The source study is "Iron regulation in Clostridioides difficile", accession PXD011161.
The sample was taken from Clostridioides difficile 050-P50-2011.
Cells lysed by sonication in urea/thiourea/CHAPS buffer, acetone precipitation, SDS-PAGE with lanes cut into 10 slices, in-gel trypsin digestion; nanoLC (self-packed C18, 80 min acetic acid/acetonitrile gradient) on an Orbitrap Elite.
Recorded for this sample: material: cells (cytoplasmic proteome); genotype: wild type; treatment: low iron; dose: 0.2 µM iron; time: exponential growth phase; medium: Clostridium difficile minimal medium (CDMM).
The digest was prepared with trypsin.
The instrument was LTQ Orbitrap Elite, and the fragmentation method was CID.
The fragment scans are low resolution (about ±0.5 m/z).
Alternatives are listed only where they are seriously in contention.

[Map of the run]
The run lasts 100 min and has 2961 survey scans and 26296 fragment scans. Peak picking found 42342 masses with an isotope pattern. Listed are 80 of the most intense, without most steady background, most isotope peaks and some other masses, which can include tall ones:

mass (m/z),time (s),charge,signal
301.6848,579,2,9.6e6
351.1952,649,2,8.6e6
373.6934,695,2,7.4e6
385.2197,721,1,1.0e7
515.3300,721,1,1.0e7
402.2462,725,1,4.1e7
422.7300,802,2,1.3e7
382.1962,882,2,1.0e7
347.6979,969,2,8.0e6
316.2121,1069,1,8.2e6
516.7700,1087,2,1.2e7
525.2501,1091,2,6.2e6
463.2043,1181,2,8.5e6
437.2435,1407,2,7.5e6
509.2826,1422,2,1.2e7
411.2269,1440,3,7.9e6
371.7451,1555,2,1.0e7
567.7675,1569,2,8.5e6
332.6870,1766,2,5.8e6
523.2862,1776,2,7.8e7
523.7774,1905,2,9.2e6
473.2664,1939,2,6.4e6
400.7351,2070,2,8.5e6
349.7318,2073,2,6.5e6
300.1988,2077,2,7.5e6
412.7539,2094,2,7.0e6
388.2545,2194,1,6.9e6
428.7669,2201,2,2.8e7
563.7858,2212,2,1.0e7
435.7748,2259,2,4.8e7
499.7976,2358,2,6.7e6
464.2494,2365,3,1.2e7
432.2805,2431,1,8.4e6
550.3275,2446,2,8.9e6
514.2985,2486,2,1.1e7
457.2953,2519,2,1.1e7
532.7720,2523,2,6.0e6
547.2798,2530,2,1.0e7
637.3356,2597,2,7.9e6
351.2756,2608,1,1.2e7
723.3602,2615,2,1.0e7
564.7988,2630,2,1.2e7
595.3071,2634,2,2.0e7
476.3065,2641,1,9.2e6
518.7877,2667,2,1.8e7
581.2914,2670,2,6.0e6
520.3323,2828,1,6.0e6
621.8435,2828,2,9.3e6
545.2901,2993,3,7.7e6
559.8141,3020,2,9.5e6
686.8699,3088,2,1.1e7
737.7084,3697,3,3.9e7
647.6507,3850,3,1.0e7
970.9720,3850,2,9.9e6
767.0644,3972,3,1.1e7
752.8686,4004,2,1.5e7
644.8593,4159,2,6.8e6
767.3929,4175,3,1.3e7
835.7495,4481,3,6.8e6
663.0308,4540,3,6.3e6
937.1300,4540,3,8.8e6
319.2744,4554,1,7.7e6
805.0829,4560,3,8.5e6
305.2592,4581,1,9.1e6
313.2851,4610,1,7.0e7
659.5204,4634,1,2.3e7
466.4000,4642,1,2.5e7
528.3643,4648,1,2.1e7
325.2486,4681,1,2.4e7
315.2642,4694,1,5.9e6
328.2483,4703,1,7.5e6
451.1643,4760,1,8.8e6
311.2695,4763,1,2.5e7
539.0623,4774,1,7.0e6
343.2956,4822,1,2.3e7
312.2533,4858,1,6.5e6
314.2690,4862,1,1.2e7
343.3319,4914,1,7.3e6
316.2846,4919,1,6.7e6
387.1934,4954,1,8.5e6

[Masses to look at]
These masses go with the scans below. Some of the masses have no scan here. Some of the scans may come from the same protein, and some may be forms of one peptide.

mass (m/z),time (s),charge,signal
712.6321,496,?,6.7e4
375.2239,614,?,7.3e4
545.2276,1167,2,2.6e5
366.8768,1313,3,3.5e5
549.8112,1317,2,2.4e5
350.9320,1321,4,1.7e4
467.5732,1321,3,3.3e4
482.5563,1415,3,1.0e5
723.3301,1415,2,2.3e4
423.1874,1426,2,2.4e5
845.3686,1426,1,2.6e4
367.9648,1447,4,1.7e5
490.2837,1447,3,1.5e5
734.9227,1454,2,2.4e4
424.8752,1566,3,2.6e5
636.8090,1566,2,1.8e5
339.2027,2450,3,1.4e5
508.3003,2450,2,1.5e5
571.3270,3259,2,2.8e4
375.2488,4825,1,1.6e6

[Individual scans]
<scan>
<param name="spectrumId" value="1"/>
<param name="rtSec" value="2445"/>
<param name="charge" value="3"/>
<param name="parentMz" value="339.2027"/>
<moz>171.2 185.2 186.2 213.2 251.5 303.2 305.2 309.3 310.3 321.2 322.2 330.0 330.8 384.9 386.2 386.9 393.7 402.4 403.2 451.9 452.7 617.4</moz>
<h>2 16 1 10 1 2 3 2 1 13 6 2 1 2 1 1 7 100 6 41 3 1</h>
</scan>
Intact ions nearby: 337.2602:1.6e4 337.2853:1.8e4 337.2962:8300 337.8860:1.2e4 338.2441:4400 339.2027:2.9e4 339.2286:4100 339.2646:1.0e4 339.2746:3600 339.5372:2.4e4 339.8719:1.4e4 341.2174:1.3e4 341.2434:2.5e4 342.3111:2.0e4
Sequence: IVWDKLNK
Confidence in the match: 0.99
Fragment assignments: 185.2 is a2; 213.2 is b2; 402.4 is y6(2+); 451.9 is y7(2+)

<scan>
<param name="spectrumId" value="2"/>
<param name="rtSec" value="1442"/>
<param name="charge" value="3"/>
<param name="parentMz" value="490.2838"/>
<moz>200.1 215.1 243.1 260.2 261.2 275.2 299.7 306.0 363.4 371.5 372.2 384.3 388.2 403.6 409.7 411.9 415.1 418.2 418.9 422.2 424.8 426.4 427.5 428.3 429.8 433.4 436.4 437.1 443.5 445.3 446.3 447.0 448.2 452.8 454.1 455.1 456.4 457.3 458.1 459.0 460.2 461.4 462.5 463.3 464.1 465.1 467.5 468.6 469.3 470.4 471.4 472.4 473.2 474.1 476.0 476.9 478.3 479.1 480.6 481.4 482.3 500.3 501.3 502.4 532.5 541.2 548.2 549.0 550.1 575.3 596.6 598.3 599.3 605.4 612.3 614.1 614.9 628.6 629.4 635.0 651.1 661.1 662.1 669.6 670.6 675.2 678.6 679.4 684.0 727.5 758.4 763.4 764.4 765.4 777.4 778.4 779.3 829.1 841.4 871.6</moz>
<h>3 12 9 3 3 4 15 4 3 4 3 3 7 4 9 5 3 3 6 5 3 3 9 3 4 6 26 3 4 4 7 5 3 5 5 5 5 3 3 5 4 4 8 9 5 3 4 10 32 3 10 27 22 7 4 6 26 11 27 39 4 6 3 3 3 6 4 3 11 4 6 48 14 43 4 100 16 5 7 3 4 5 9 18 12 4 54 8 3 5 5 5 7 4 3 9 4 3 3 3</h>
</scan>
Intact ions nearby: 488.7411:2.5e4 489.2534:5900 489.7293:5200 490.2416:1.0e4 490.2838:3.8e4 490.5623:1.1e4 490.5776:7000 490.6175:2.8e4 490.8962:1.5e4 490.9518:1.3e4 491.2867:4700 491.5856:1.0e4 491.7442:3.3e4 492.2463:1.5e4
Sequence: IEKEKNEPIIGAK
Confidence in the match: 0.99
Fragment assignments: 215.1 is a2; 243.1 is b2; 275.2 is y3; 299.7 is y6(2+); 388.2 is y4; 409.7 is y11(3+); 427.5 is b7-H2O(2+); 436.4 is b7(2+); 500.3 is b4; 550.1 is y10(2+); 598.3 is y6; 599.3 is y6 M+1; 614.1 is y11(2+); 662.1 is b12(2+); 669.6 is y12-H2O(2+); 678.6 is y12(2+); 727.5 is y7; 841.4 is y8; 871.6 is b7

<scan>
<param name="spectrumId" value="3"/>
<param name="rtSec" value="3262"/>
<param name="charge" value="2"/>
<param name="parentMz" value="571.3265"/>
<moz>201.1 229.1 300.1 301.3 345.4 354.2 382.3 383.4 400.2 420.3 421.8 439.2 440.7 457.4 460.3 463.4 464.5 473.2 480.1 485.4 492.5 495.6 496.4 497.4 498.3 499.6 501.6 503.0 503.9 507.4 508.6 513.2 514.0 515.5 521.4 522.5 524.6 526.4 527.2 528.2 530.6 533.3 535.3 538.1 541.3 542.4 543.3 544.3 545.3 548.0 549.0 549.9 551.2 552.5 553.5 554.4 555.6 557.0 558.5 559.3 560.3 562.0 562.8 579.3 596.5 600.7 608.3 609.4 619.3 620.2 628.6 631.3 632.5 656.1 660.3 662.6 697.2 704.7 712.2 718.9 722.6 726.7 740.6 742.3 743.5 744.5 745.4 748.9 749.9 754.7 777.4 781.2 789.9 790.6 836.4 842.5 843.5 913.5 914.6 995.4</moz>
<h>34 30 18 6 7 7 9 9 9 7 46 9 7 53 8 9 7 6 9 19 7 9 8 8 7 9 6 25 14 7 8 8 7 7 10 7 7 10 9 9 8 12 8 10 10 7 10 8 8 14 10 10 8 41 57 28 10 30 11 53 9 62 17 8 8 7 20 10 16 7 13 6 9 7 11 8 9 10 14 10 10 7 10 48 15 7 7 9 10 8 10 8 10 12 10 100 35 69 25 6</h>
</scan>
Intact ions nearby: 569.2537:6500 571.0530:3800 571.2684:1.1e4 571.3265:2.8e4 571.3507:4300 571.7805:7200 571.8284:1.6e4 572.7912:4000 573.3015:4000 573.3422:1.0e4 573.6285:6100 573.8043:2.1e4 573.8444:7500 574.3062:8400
Sequence: DIAPIVLTDGK
Confidence in the match: 0.99
Fragment assignments: 201.1 is a2; 229.1 is b2; 300.1 is b3; 420.3 is y4; 421.8 is y8(2+); 457.4 is y9(2+); 533.3 is y5; 562.0 is p-H2O(2+); 632.5 is y6; 722.6 is b7; 842.5 is y8; 843.5 is y8 M+1; 913.5 is y9; 914.6 is y9 M+1; 995.4 is b10

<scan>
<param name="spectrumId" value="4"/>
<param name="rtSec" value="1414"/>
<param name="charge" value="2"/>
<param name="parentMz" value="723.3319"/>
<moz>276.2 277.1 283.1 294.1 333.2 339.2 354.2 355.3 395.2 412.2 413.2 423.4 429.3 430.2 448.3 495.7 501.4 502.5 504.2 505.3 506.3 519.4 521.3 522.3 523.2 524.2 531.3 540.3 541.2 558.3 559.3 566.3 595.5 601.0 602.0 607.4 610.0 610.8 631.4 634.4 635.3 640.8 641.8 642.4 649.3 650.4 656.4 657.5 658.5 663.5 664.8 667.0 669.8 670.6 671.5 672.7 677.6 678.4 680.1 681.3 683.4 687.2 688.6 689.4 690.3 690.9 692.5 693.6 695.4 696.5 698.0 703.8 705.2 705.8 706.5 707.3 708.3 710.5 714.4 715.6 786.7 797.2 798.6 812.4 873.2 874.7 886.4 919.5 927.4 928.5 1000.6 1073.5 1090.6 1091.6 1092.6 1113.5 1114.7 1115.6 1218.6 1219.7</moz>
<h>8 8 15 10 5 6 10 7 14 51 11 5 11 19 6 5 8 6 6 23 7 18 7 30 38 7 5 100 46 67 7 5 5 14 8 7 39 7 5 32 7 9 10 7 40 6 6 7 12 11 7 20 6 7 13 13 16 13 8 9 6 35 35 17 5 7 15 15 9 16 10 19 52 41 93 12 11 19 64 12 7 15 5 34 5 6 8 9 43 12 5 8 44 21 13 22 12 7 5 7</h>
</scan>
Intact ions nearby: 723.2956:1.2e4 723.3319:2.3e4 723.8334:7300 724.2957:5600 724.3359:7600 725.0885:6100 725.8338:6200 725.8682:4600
Sequence: LNKYDYSNN(deam)GEK
Confidence in the match: 0.98
Fragment assignments: 276.2 is y2; 333.2 is y3; 339.2 is b3-NH3; 430.2 is y4-H2O; 448.3 is y4; 501.4 is b4-H2O; 519.4 is b4; 610.0 is y10(2+); 634.4 is b5; 635.3 is b5 M+1; 649.3 is y6; 650.4 is y6 M+1; 667.0 is y11(2+); 714.4 is p-H2O(2+); 812.4 is y7; 927.4 is y8; 928.5 is y8 M+1; 1073.5 is y9-NH3; 1090.6 is y9; 1091.6 is y9 M+1; 1113.5 is b9; 1218.6 is y10

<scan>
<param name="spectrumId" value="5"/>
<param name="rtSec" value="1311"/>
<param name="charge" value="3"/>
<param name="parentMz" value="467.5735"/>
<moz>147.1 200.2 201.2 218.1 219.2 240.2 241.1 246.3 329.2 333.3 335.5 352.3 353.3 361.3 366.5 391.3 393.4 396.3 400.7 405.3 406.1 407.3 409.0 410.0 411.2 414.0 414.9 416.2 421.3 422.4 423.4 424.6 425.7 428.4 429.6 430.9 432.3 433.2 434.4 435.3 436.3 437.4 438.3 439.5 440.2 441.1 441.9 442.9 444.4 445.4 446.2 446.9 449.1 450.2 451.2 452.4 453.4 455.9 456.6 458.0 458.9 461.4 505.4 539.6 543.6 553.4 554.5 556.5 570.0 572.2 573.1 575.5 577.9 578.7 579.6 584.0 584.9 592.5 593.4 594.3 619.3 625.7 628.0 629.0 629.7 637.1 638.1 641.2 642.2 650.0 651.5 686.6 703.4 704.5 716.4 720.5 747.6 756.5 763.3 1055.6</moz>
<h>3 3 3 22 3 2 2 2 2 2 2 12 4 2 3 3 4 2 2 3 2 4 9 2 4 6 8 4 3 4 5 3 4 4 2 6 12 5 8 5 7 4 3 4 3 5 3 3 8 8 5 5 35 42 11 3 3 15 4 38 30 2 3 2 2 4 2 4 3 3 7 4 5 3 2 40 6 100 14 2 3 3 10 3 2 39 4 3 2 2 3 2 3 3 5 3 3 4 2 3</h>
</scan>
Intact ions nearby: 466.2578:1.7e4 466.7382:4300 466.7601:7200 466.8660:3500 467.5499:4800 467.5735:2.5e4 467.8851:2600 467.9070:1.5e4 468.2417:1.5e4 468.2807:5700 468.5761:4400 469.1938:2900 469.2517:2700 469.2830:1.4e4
Sequence: KEAVKEYGYDAK
Confidence in the match: 0.99
Fragment assignments: 147.1 is y1; 218.1 is y2; 329.2 is b3; 352.3 is y9-H2O(3+); 428.4 is b4; 553.4 is y5; 592.5 is b10(2+); 628.0 is b11(2+) or y11-H2O(2+); 637.1 is y11(2+); 716.4 is y6

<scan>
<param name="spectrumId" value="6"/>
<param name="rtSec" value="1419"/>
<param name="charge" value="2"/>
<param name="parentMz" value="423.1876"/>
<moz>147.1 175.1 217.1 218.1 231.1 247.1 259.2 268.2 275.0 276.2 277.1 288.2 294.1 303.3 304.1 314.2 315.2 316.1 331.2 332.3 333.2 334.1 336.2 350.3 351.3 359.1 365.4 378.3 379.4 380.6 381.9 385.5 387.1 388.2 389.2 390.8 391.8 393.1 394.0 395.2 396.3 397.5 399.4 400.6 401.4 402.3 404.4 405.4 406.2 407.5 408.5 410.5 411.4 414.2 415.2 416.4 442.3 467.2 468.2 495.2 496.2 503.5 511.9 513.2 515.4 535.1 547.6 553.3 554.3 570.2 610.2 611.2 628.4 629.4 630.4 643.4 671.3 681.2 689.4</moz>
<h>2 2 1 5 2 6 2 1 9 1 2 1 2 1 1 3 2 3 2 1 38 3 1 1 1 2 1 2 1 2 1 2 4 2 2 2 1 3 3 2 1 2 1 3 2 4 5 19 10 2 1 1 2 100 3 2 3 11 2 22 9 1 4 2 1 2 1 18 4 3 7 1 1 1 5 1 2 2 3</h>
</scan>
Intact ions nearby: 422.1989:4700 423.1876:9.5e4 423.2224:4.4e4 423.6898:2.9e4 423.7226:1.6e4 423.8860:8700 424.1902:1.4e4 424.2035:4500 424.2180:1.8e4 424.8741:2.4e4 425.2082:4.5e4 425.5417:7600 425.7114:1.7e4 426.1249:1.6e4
Sequence: EYGYDAK
Confidence in the match: 0.99
Fragment assignments: 218.1 is y2; 275.0 is b2-H2O; 316.1 is y3-NH3; 333.2 is y3; 414.2 is p-H2O(2+); 495.2 is b4-H2O; 513.2 is b4; 553.3 is y5; 554.3 is y5 M+1; 610.2 is b5-H2O; 611.2 is b5-H2O M+1

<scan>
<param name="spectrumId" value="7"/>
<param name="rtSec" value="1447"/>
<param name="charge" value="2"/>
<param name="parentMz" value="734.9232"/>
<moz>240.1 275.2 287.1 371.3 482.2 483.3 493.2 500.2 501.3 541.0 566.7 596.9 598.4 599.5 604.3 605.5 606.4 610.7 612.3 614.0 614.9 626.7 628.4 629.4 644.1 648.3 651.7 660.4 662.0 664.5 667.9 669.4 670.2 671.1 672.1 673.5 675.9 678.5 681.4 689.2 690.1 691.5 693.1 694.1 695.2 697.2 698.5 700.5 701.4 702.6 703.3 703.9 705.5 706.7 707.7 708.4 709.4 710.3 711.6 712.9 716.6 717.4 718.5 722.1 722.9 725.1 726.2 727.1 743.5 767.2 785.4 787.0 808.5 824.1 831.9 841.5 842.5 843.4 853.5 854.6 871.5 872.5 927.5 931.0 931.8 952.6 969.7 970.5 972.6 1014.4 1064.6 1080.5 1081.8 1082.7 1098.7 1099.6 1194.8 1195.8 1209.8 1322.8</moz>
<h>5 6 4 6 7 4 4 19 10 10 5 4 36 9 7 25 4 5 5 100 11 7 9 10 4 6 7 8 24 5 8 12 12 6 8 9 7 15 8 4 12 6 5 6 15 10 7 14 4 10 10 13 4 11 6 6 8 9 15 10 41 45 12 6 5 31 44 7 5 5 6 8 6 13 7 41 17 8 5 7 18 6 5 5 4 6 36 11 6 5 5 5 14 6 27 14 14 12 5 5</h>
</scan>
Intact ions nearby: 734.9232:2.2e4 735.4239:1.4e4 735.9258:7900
Same neutral mass as scan 2, at another charge and at about the same time. The peaks in common include that scan's b4, b7, b12(2+), y3, y6, y8, y11(2+) and y12(2+).
Sequence: IEKEKNEPIIGAK
Confidence in the match: 0.99
Fragment assignments: 275.2 is y3; 482.2 is b4-H2O; 500.2 is b4; 598.4 is y6; 599.5 is y6 M+1; 614.0 is y11(2+); 628.4 is b5; 662.0 is b12(2+); 678.5 is y12(2+); 709.4 is y7-H2O; 726.2 is p-H2O(2+); 841.5 is y8; 842.5 is y8 M+1; 853.5 is b7-H2O; 854.6 is b7-NH3; 871.5 is b7; 872.5 is b7 M+1; 952.6 is y9-NH3; 969.7 is y9; 970.5 is y9 M+1; 1064.6 is b9-NH3; 1098.7 is y10; 1099.6 is y10 M+1; 1194.8 is b10; 1195.8 is b10 M+1; 1209.8 is y11-NH3; 1322.8 is b12

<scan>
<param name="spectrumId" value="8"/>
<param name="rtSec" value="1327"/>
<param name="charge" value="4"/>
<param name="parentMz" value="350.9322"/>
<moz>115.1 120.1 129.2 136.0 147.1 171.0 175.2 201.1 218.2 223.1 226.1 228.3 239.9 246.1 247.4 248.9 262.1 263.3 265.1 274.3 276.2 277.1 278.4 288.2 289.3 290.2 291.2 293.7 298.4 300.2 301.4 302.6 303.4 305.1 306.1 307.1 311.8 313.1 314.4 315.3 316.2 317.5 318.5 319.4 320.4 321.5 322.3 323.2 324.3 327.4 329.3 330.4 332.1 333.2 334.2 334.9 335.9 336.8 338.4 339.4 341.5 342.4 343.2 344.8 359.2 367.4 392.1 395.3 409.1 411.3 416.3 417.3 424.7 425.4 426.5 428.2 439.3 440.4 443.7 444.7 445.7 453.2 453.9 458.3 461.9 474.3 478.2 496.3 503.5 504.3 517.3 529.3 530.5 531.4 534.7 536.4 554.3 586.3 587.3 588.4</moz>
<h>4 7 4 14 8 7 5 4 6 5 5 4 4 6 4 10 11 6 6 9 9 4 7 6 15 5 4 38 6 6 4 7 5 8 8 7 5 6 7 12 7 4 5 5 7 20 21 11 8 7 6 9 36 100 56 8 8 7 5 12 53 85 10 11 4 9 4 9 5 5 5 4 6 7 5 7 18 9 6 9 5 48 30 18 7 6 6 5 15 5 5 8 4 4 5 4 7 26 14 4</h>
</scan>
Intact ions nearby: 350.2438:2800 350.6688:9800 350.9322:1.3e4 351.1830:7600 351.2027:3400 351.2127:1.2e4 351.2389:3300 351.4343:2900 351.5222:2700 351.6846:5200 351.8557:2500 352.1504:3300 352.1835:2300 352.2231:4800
Same neutral mass as scan 5, in a different charge state and at about the same time. Recurring here: that scan's b4, y1 and y2.
Sequence: KEAVKEYGYDAK
Confidence in the match: 0.90
Fragment assignments: 136.0 is Imm-Y; 147.1 is y1; 218.2 is y2; 333.2 is y3; 428.2 is b4; 453.2 is b8(2+); 496.3 is y4

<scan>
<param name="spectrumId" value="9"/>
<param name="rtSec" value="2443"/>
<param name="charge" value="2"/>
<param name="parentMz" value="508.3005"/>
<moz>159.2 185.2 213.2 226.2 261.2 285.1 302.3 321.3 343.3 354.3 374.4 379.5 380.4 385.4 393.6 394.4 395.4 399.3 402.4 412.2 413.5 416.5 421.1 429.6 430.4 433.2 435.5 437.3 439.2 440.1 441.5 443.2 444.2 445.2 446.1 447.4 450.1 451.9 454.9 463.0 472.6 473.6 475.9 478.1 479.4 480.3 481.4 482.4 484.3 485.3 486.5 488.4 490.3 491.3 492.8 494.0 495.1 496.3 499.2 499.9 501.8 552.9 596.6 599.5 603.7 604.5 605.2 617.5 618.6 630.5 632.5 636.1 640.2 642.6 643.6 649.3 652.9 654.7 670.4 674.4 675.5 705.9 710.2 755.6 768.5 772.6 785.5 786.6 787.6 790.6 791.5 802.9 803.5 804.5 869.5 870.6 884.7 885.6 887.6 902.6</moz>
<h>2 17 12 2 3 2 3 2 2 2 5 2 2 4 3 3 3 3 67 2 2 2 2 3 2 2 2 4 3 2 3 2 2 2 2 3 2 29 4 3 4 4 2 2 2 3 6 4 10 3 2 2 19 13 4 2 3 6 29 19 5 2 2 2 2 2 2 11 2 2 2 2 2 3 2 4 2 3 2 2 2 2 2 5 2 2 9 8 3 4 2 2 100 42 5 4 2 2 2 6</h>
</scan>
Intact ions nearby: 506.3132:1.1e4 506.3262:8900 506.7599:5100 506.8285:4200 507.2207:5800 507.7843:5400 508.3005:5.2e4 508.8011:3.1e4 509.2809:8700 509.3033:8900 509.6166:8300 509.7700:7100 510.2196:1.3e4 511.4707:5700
The same neutral mass as scan 1, in a different charge state and at about the same time. The peaks in common include that scan's b2, y6(2+) and y7(2+).
Sequence: IVWDKLNK
Confidence in the match: 0.99
Fragment assignments: 159.2 is Imm-W; 185.2 is a2; 213.2 is b2; 261.2 is y2; 374.4 is y3; 399.3 is b3; 402.4 is y6(2+); 451.9 is y7(2+); 496.3 is b4-H2O; 499.2 is p-H2O(2+); 617.5 is y5; 618.6 is y5 M+1; 642.6 is b5; 755.6 is b6; 785.5 is y6-H2O; 803.5 is y6; 804.5 is y6 M+1; 869.5 is b7; 902.6 is y7

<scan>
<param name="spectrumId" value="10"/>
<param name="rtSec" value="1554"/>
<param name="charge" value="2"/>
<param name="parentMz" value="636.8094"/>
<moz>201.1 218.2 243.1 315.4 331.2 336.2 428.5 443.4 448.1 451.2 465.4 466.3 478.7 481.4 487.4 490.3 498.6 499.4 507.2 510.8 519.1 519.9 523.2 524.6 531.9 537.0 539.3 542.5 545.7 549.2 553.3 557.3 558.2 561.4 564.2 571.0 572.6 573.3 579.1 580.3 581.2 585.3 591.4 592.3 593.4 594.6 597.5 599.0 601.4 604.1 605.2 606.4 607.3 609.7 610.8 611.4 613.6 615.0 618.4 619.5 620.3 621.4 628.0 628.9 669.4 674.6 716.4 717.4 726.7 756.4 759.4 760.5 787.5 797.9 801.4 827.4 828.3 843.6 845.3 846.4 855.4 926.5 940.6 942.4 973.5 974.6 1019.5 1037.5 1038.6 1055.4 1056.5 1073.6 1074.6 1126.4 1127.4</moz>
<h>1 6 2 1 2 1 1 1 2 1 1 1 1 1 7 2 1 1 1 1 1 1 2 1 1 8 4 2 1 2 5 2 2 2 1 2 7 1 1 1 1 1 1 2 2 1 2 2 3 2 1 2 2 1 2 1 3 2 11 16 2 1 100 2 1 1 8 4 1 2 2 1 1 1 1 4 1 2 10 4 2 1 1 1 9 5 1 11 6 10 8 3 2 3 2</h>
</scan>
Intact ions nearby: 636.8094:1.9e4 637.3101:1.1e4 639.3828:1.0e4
Relative to scan 5, this peptide measures about 128.09 Da lighter. Recurring here: scan 5's y2, y5 and y6.
Sequence: EAVKEYGYDAK
Confidence in the match: 0.99
Fragment assignments: 218.2 is y2; 487.4 is y8(2+); 537.0 is y9(2+); 539.3 is b5-H2O; 553.3 is y5; 628.0 is p-H2O(2+); 716.4 is y6; 717.4 is y6 M+1; 759.4 is b7-H2O; 760.5 is b7-H2O M+1; 827.4 is y7-H2O; 828.3 is y7-H2O M+1; 845.3 is y7; 846.4 is y7 M+1; 973.5 is y8; 974.6 is y8 M+1; 1037.5 is b9-H2O; 1055.4 is b9; 1056.5 is b9 M+1; 1126.4 is b10; 1127.4 is b10 M+1

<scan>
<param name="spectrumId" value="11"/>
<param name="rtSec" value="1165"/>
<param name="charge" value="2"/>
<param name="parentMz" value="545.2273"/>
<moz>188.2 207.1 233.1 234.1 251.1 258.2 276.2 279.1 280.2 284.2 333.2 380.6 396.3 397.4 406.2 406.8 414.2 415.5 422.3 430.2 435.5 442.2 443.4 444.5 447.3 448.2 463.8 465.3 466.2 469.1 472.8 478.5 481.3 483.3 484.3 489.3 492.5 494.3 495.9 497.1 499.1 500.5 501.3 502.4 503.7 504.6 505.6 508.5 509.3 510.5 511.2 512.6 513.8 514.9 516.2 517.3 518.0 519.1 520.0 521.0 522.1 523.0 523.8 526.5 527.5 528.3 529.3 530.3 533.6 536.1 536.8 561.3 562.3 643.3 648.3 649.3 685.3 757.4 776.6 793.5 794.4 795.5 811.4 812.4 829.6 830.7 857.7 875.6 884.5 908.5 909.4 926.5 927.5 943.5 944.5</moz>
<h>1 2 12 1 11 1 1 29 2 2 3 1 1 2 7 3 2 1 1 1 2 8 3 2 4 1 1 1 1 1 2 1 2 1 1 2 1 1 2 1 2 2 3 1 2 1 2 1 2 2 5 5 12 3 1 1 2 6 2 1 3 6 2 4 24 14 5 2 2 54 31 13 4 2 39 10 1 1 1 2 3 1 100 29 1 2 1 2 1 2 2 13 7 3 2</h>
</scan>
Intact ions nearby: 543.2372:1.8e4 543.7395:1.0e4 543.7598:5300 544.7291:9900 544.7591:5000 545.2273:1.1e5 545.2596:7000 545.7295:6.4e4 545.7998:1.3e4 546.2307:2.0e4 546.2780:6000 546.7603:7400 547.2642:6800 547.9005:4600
Sequence: YDYSNNGEK
Confidence in the match: 0.99
Fragment assignments: 251.1 is a2; 279.1 is b2; 333.2 is y3; 406.2 is y7(2+); 442.2 is b3; 447.3 is y4; 448.2 is y4 M+1; 501.3 is a4; 511.2 is b4-H2O; 536.1 is p-H2O(2+); 561.3 is y5; 562.3 is y5 M+1; 648.3 is y6; 649.3 is y6 M+1; 794.4 is y7-NH3; 795.5 is y7-NH3 M+1; 811.4 is y7; 812.4 is y7 M+1; 926.5 is y8; 927.5 is y8 M+1; 943.5 is b8; 944.5 is b8 M+1

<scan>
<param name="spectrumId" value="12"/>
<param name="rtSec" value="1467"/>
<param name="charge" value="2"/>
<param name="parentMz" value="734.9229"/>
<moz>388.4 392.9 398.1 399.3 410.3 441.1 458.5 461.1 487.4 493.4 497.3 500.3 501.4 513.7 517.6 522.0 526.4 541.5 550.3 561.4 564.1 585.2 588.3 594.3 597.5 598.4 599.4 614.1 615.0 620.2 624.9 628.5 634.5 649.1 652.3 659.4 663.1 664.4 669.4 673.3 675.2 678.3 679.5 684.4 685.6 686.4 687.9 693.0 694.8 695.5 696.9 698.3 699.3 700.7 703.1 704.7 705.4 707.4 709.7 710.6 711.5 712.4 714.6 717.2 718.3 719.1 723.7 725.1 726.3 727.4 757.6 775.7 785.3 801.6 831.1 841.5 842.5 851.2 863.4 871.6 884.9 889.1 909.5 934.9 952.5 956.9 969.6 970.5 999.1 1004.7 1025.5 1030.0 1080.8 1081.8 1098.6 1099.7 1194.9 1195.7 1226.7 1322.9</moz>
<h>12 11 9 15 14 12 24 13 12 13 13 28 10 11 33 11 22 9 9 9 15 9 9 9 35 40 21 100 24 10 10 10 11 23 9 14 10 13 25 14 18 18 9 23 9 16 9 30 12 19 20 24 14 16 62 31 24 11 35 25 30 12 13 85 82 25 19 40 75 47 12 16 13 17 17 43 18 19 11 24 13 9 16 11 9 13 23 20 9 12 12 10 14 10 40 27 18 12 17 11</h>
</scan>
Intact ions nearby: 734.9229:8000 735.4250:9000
Same precursor as scan 7 and at about the same time. The peaks in common include scan 7's b5, b7, b12, y6, y8, y9, y10 and y11(2+).
Sequence: IEKEKNEPIIGAK
Confidence in the match: 0.99
Fragment assignments: 388.4 is y4; 500.3 is b4; 598.4 is y6; 614.1 is y11(2+); 628.5 is b5; 726.3 is p-H2O(2+); 841.5 is y8; 842.5 is y8 M+1; 871.6 is b7; 969.6 is y9; 1098.6 is y10; 1099.7 is y10 M+1; 1226.7 is y11; 1322.9 is b12

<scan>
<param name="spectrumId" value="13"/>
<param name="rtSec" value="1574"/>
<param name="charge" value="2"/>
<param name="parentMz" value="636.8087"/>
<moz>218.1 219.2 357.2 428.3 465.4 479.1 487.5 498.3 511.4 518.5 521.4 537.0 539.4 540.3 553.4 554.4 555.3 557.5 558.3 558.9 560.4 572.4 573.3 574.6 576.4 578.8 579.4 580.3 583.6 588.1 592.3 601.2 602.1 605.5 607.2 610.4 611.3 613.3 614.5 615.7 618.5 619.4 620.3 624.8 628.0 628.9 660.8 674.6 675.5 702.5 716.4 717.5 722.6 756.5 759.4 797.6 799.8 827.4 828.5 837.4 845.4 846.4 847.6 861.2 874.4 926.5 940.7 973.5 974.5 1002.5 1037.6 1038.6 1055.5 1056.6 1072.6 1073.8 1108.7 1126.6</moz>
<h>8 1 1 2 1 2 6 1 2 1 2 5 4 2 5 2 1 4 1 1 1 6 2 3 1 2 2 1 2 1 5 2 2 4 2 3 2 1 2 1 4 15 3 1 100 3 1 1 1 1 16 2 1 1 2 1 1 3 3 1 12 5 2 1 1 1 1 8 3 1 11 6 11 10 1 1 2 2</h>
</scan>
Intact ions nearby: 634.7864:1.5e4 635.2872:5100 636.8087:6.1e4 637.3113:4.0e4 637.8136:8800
The same precursor as scan 10 and at about the same time. The peaks in common include that scan's b9, y2, y5, y6, y7, y8, y8(2+) and y9(2+).
Sequence: EAVKEYGYDAK
Confidence in the match: 0.99
Fragment assignments: 218.1 is y2; 487.5 is y8(2+); 537.0 is y9(2+); 539.4 is b5-H2O; 540.3 is b5-H2O M+1; 553.4 is y5; 554.4 is y5 M+1; 557.5 is b5; 572.4 is y10(2+); 628.0 is p-H2O(2+); 716.4 is y6; 717.5 is y6 M+1; 827.4 is y7-H2O; 845.4 is y7; 846.4 is y7 M+1; 973.5 is y8; 974.5 is y8 M+1; 1037.6 is b9-H2O; 1055.5 is b9

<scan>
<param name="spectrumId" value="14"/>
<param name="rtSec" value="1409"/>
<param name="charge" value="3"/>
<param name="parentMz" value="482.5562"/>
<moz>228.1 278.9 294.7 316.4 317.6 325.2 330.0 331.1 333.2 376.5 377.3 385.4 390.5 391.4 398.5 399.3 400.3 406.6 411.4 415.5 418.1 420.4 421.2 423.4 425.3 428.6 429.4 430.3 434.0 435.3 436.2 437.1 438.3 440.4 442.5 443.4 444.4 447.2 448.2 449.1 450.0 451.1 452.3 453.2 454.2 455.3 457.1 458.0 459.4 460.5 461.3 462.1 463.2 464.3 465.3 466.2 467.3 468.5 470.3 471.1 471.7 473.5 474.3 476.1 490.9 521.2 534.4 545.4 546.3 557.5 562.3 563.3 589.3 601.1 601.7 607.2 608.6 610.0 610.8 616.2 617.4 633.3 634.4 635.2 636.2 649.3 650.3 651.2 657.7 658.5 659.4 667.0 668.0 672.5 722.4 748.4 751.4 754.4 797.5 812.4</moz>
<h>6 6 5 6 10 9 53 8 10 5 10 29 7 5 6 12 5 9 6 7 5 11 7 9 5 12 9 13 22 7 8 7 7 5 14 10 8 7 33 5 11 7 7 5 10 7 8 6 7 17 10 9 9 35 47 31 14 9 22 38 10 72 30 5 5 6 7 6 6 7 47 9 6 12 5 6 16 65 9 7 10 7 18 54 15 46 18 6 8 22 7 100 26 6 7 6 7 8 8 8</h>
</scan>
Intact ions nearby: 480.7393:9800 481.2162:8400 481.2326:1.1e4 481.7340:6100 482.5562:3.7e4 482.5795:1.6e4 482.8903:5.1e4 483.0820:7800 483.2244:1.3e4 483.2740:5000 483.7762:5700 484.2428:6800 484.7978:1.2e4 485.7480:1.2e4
The same neutral mass as scan 4, at another charge and at about the same time. Shared peaks include scan 4's b5, y3, y4, y6, y7, y10(2+) and y11(2+).
Sequence: LNKYDYSNN(deam)GEK
Confidence in the match: 0.90
Also possible: LNKYDYSN(deam)NGEK - 0.10
Fragment assignments (first sequence): 228.1 is b2; 325.2 is y6(2+); 333.2 is y3; 399.3 is b6(2+); 406.6 is y7(2+); 448.2 is y4; 449.1 is y4 M+1; 464.3 is y8(2+); 562.3 is y5; 563.3 is y5 M+1; 610.0 is y10(2+); 617.4 is b5-NH3; 634.4 is b5; 649.3 is y6; 667.0 is y11(2+); 797.5 is b6; 812.4 is y7

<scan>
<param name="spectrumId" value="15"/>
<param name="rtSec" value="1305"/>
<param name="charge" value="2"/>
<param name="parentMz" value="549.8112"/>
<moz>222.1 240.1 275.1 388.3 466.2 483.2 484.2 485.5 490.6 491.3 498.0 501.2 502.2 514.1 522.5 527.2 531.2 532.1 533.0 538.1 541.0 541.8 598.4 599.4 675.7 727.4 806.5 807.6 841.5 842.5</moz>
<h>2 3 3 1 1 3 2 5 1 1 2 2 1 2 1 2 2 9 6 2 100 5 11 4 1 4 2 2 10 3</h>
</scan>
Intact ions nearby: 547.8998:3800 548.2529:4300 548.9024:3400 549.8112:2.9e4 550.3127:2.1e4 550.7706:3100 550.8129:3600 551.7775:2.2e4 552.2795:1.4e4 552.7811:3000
Relative to scan 2, the neutral mass is about 370.22 Da lighter. The peaks in common include that scan's y3, y6, y7 and y8.
Sequence: EKNEPIIGAK
Confidence in the match: 0.99
Fragment assignments: 240.1 is b2-H2O; 275.1 is y3; 483.2 is b4-H2O; 485.5 is y9(2+); 541.0 is p-H2O(2+); 598.4 is y6; 599.4 is y6 M+1; 727.4 is y7; 841.5 is y8; 842.5 is y8 M+1

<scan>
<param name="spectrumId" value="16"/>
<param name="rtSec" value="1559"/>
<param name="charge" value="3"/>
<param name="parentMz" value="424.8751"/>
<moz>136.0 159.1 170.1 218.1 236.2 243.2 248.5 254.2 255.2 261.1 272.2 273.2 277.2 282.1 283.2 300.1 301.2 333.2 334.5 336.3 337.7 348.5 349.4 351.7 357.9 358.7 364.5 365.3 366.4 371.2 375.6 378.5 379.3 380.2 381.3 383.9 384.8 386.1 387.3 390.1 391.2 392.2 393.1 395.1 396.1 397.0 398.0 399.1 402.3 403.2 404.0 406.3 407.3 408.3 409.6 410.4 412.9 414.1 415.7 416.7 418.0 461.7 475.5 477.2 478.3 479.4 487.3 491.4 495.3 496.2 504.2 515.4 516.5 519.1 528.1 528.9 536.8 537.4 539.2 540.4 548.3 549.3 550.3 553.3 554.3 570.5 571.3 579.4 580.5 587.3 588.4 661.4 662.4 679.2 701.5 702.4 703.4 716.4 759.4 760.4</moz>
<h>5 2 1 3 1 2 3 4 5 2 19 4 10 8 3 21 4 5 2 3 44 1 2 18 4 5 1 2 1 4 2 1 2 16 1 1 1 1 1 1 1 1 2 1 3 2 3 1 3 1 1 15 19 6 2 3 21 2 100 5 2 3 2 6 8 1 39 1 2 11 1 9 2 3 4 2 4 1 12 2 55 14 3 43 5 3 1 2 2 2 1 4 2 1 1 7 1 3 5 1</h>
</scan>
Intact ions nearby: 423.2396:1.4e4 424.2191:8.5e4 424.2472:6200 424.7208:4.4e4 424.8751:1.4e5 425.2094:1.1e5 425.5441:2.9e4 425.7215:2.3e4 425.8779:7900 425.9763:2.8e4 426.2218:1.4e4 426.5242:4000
Same neutral mass as scan 13, in a different charge state and at about the same time. Shared peaks include that scan's y2, y5, y6, y8(2+) and y9(2+).
Sequence: EAVKEYGYDAK
Confidence in the match: 0.99
Fragment assignments: 136.0 is Imm-Y; 218.1 is y2; 272.2 is a3; 277.2 is y5(2+); 282.1 is b3-H2O; 300.1 is b3; 333.2 is y3; 351.7 is b6-H2O(2+); 380.2 is b7-H2O(2+); 487.3 is y8(2+); 496.2 is y4; 536.8 is y9(2+); 539.2 is b5-H2O; 540.4 is b5-H2O M+1; 553.3 is y5; 554.3 is y5 M+1; 716.4 is y6

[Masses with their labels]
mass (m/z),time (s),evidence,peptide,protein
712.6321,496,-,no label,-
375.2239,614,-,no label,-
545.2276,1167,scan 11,YDYSNNGEK,Polysaccharide deacetylase (A0AB74R4C1)
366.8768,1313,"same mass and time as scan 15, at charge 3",EKNEPIIGAK,Polysaccharide deacetylase (A0AB74R4C1)
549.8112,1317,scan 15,EKNEPIIGAK,Polysaccharide deacetylase (A0AB74R4C1)
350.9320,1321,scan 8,KEAVKEYGYDAK,Polysaccharide deacetylase (A0AB74R4C1)
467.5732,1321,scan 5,KEAVKEYGYDAK,Polysaccharide deacetylase (A0AB74R4C1)
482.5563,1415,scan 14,LNKYDYSNN(deam)GEK (site uncertain),Polysaccharide deacetylase (A0AB74R4C1)
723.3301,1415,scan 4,LNKYDYSNN(deam)GEK,Polysaccharide deacetylase (A0AB74R4C1)
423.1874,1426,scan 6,EYGYDAK,Polysaccharide deacetylase (A0AB74R4C1)
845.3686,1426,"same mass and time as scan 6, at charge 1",EYGYDAK,Polysaccharide deacetylase (A0AB74R4C1)
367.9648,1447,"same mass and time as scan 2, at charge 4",IEKEKNEPIIGAK,Polysaccharide deacetylase (A0AB74R4C1)
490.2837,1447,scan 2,IEKEKNEPIIGAK,Polysaccharide deacetylase (A0AB74R4C1)
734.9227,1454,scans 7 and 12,IEKEKNEPIIGAK,Polysaccharide deacetylase (A0AB74R4C1)
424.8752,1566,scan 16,EAVKEYGYDAK,Polysaccharide deacetylase (A0AB74R4C1)
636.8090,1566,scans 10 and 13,EAVKEYGYDAK,Polysaccharide deacetylase (A0AB74R4C1)
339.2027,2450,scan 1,IVWDKLNK,Polysaccharide deacetylase (A0AB74R4C1)
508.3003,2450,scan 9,IVWDKLNK,Polysaccharide deacetylase (A0AB74R4C1)
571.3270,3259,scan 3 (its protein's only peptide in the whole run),DIAPIVLTDGK,Cell wall-binding repeat-containing protein (A0A9P4DBS7) (rests on one peptide)
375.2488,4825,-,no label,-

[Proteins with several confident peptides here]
- Scans 1, 2, 4, 5, 6, 7, 8, 9, 10, 11, 12, 13, 14, 15 and 16: 8 peptides of Polysaccharide deacetylase (pdaA_6, A0AB74R4C1). These scans cover residues 53-94 of its 293 residues.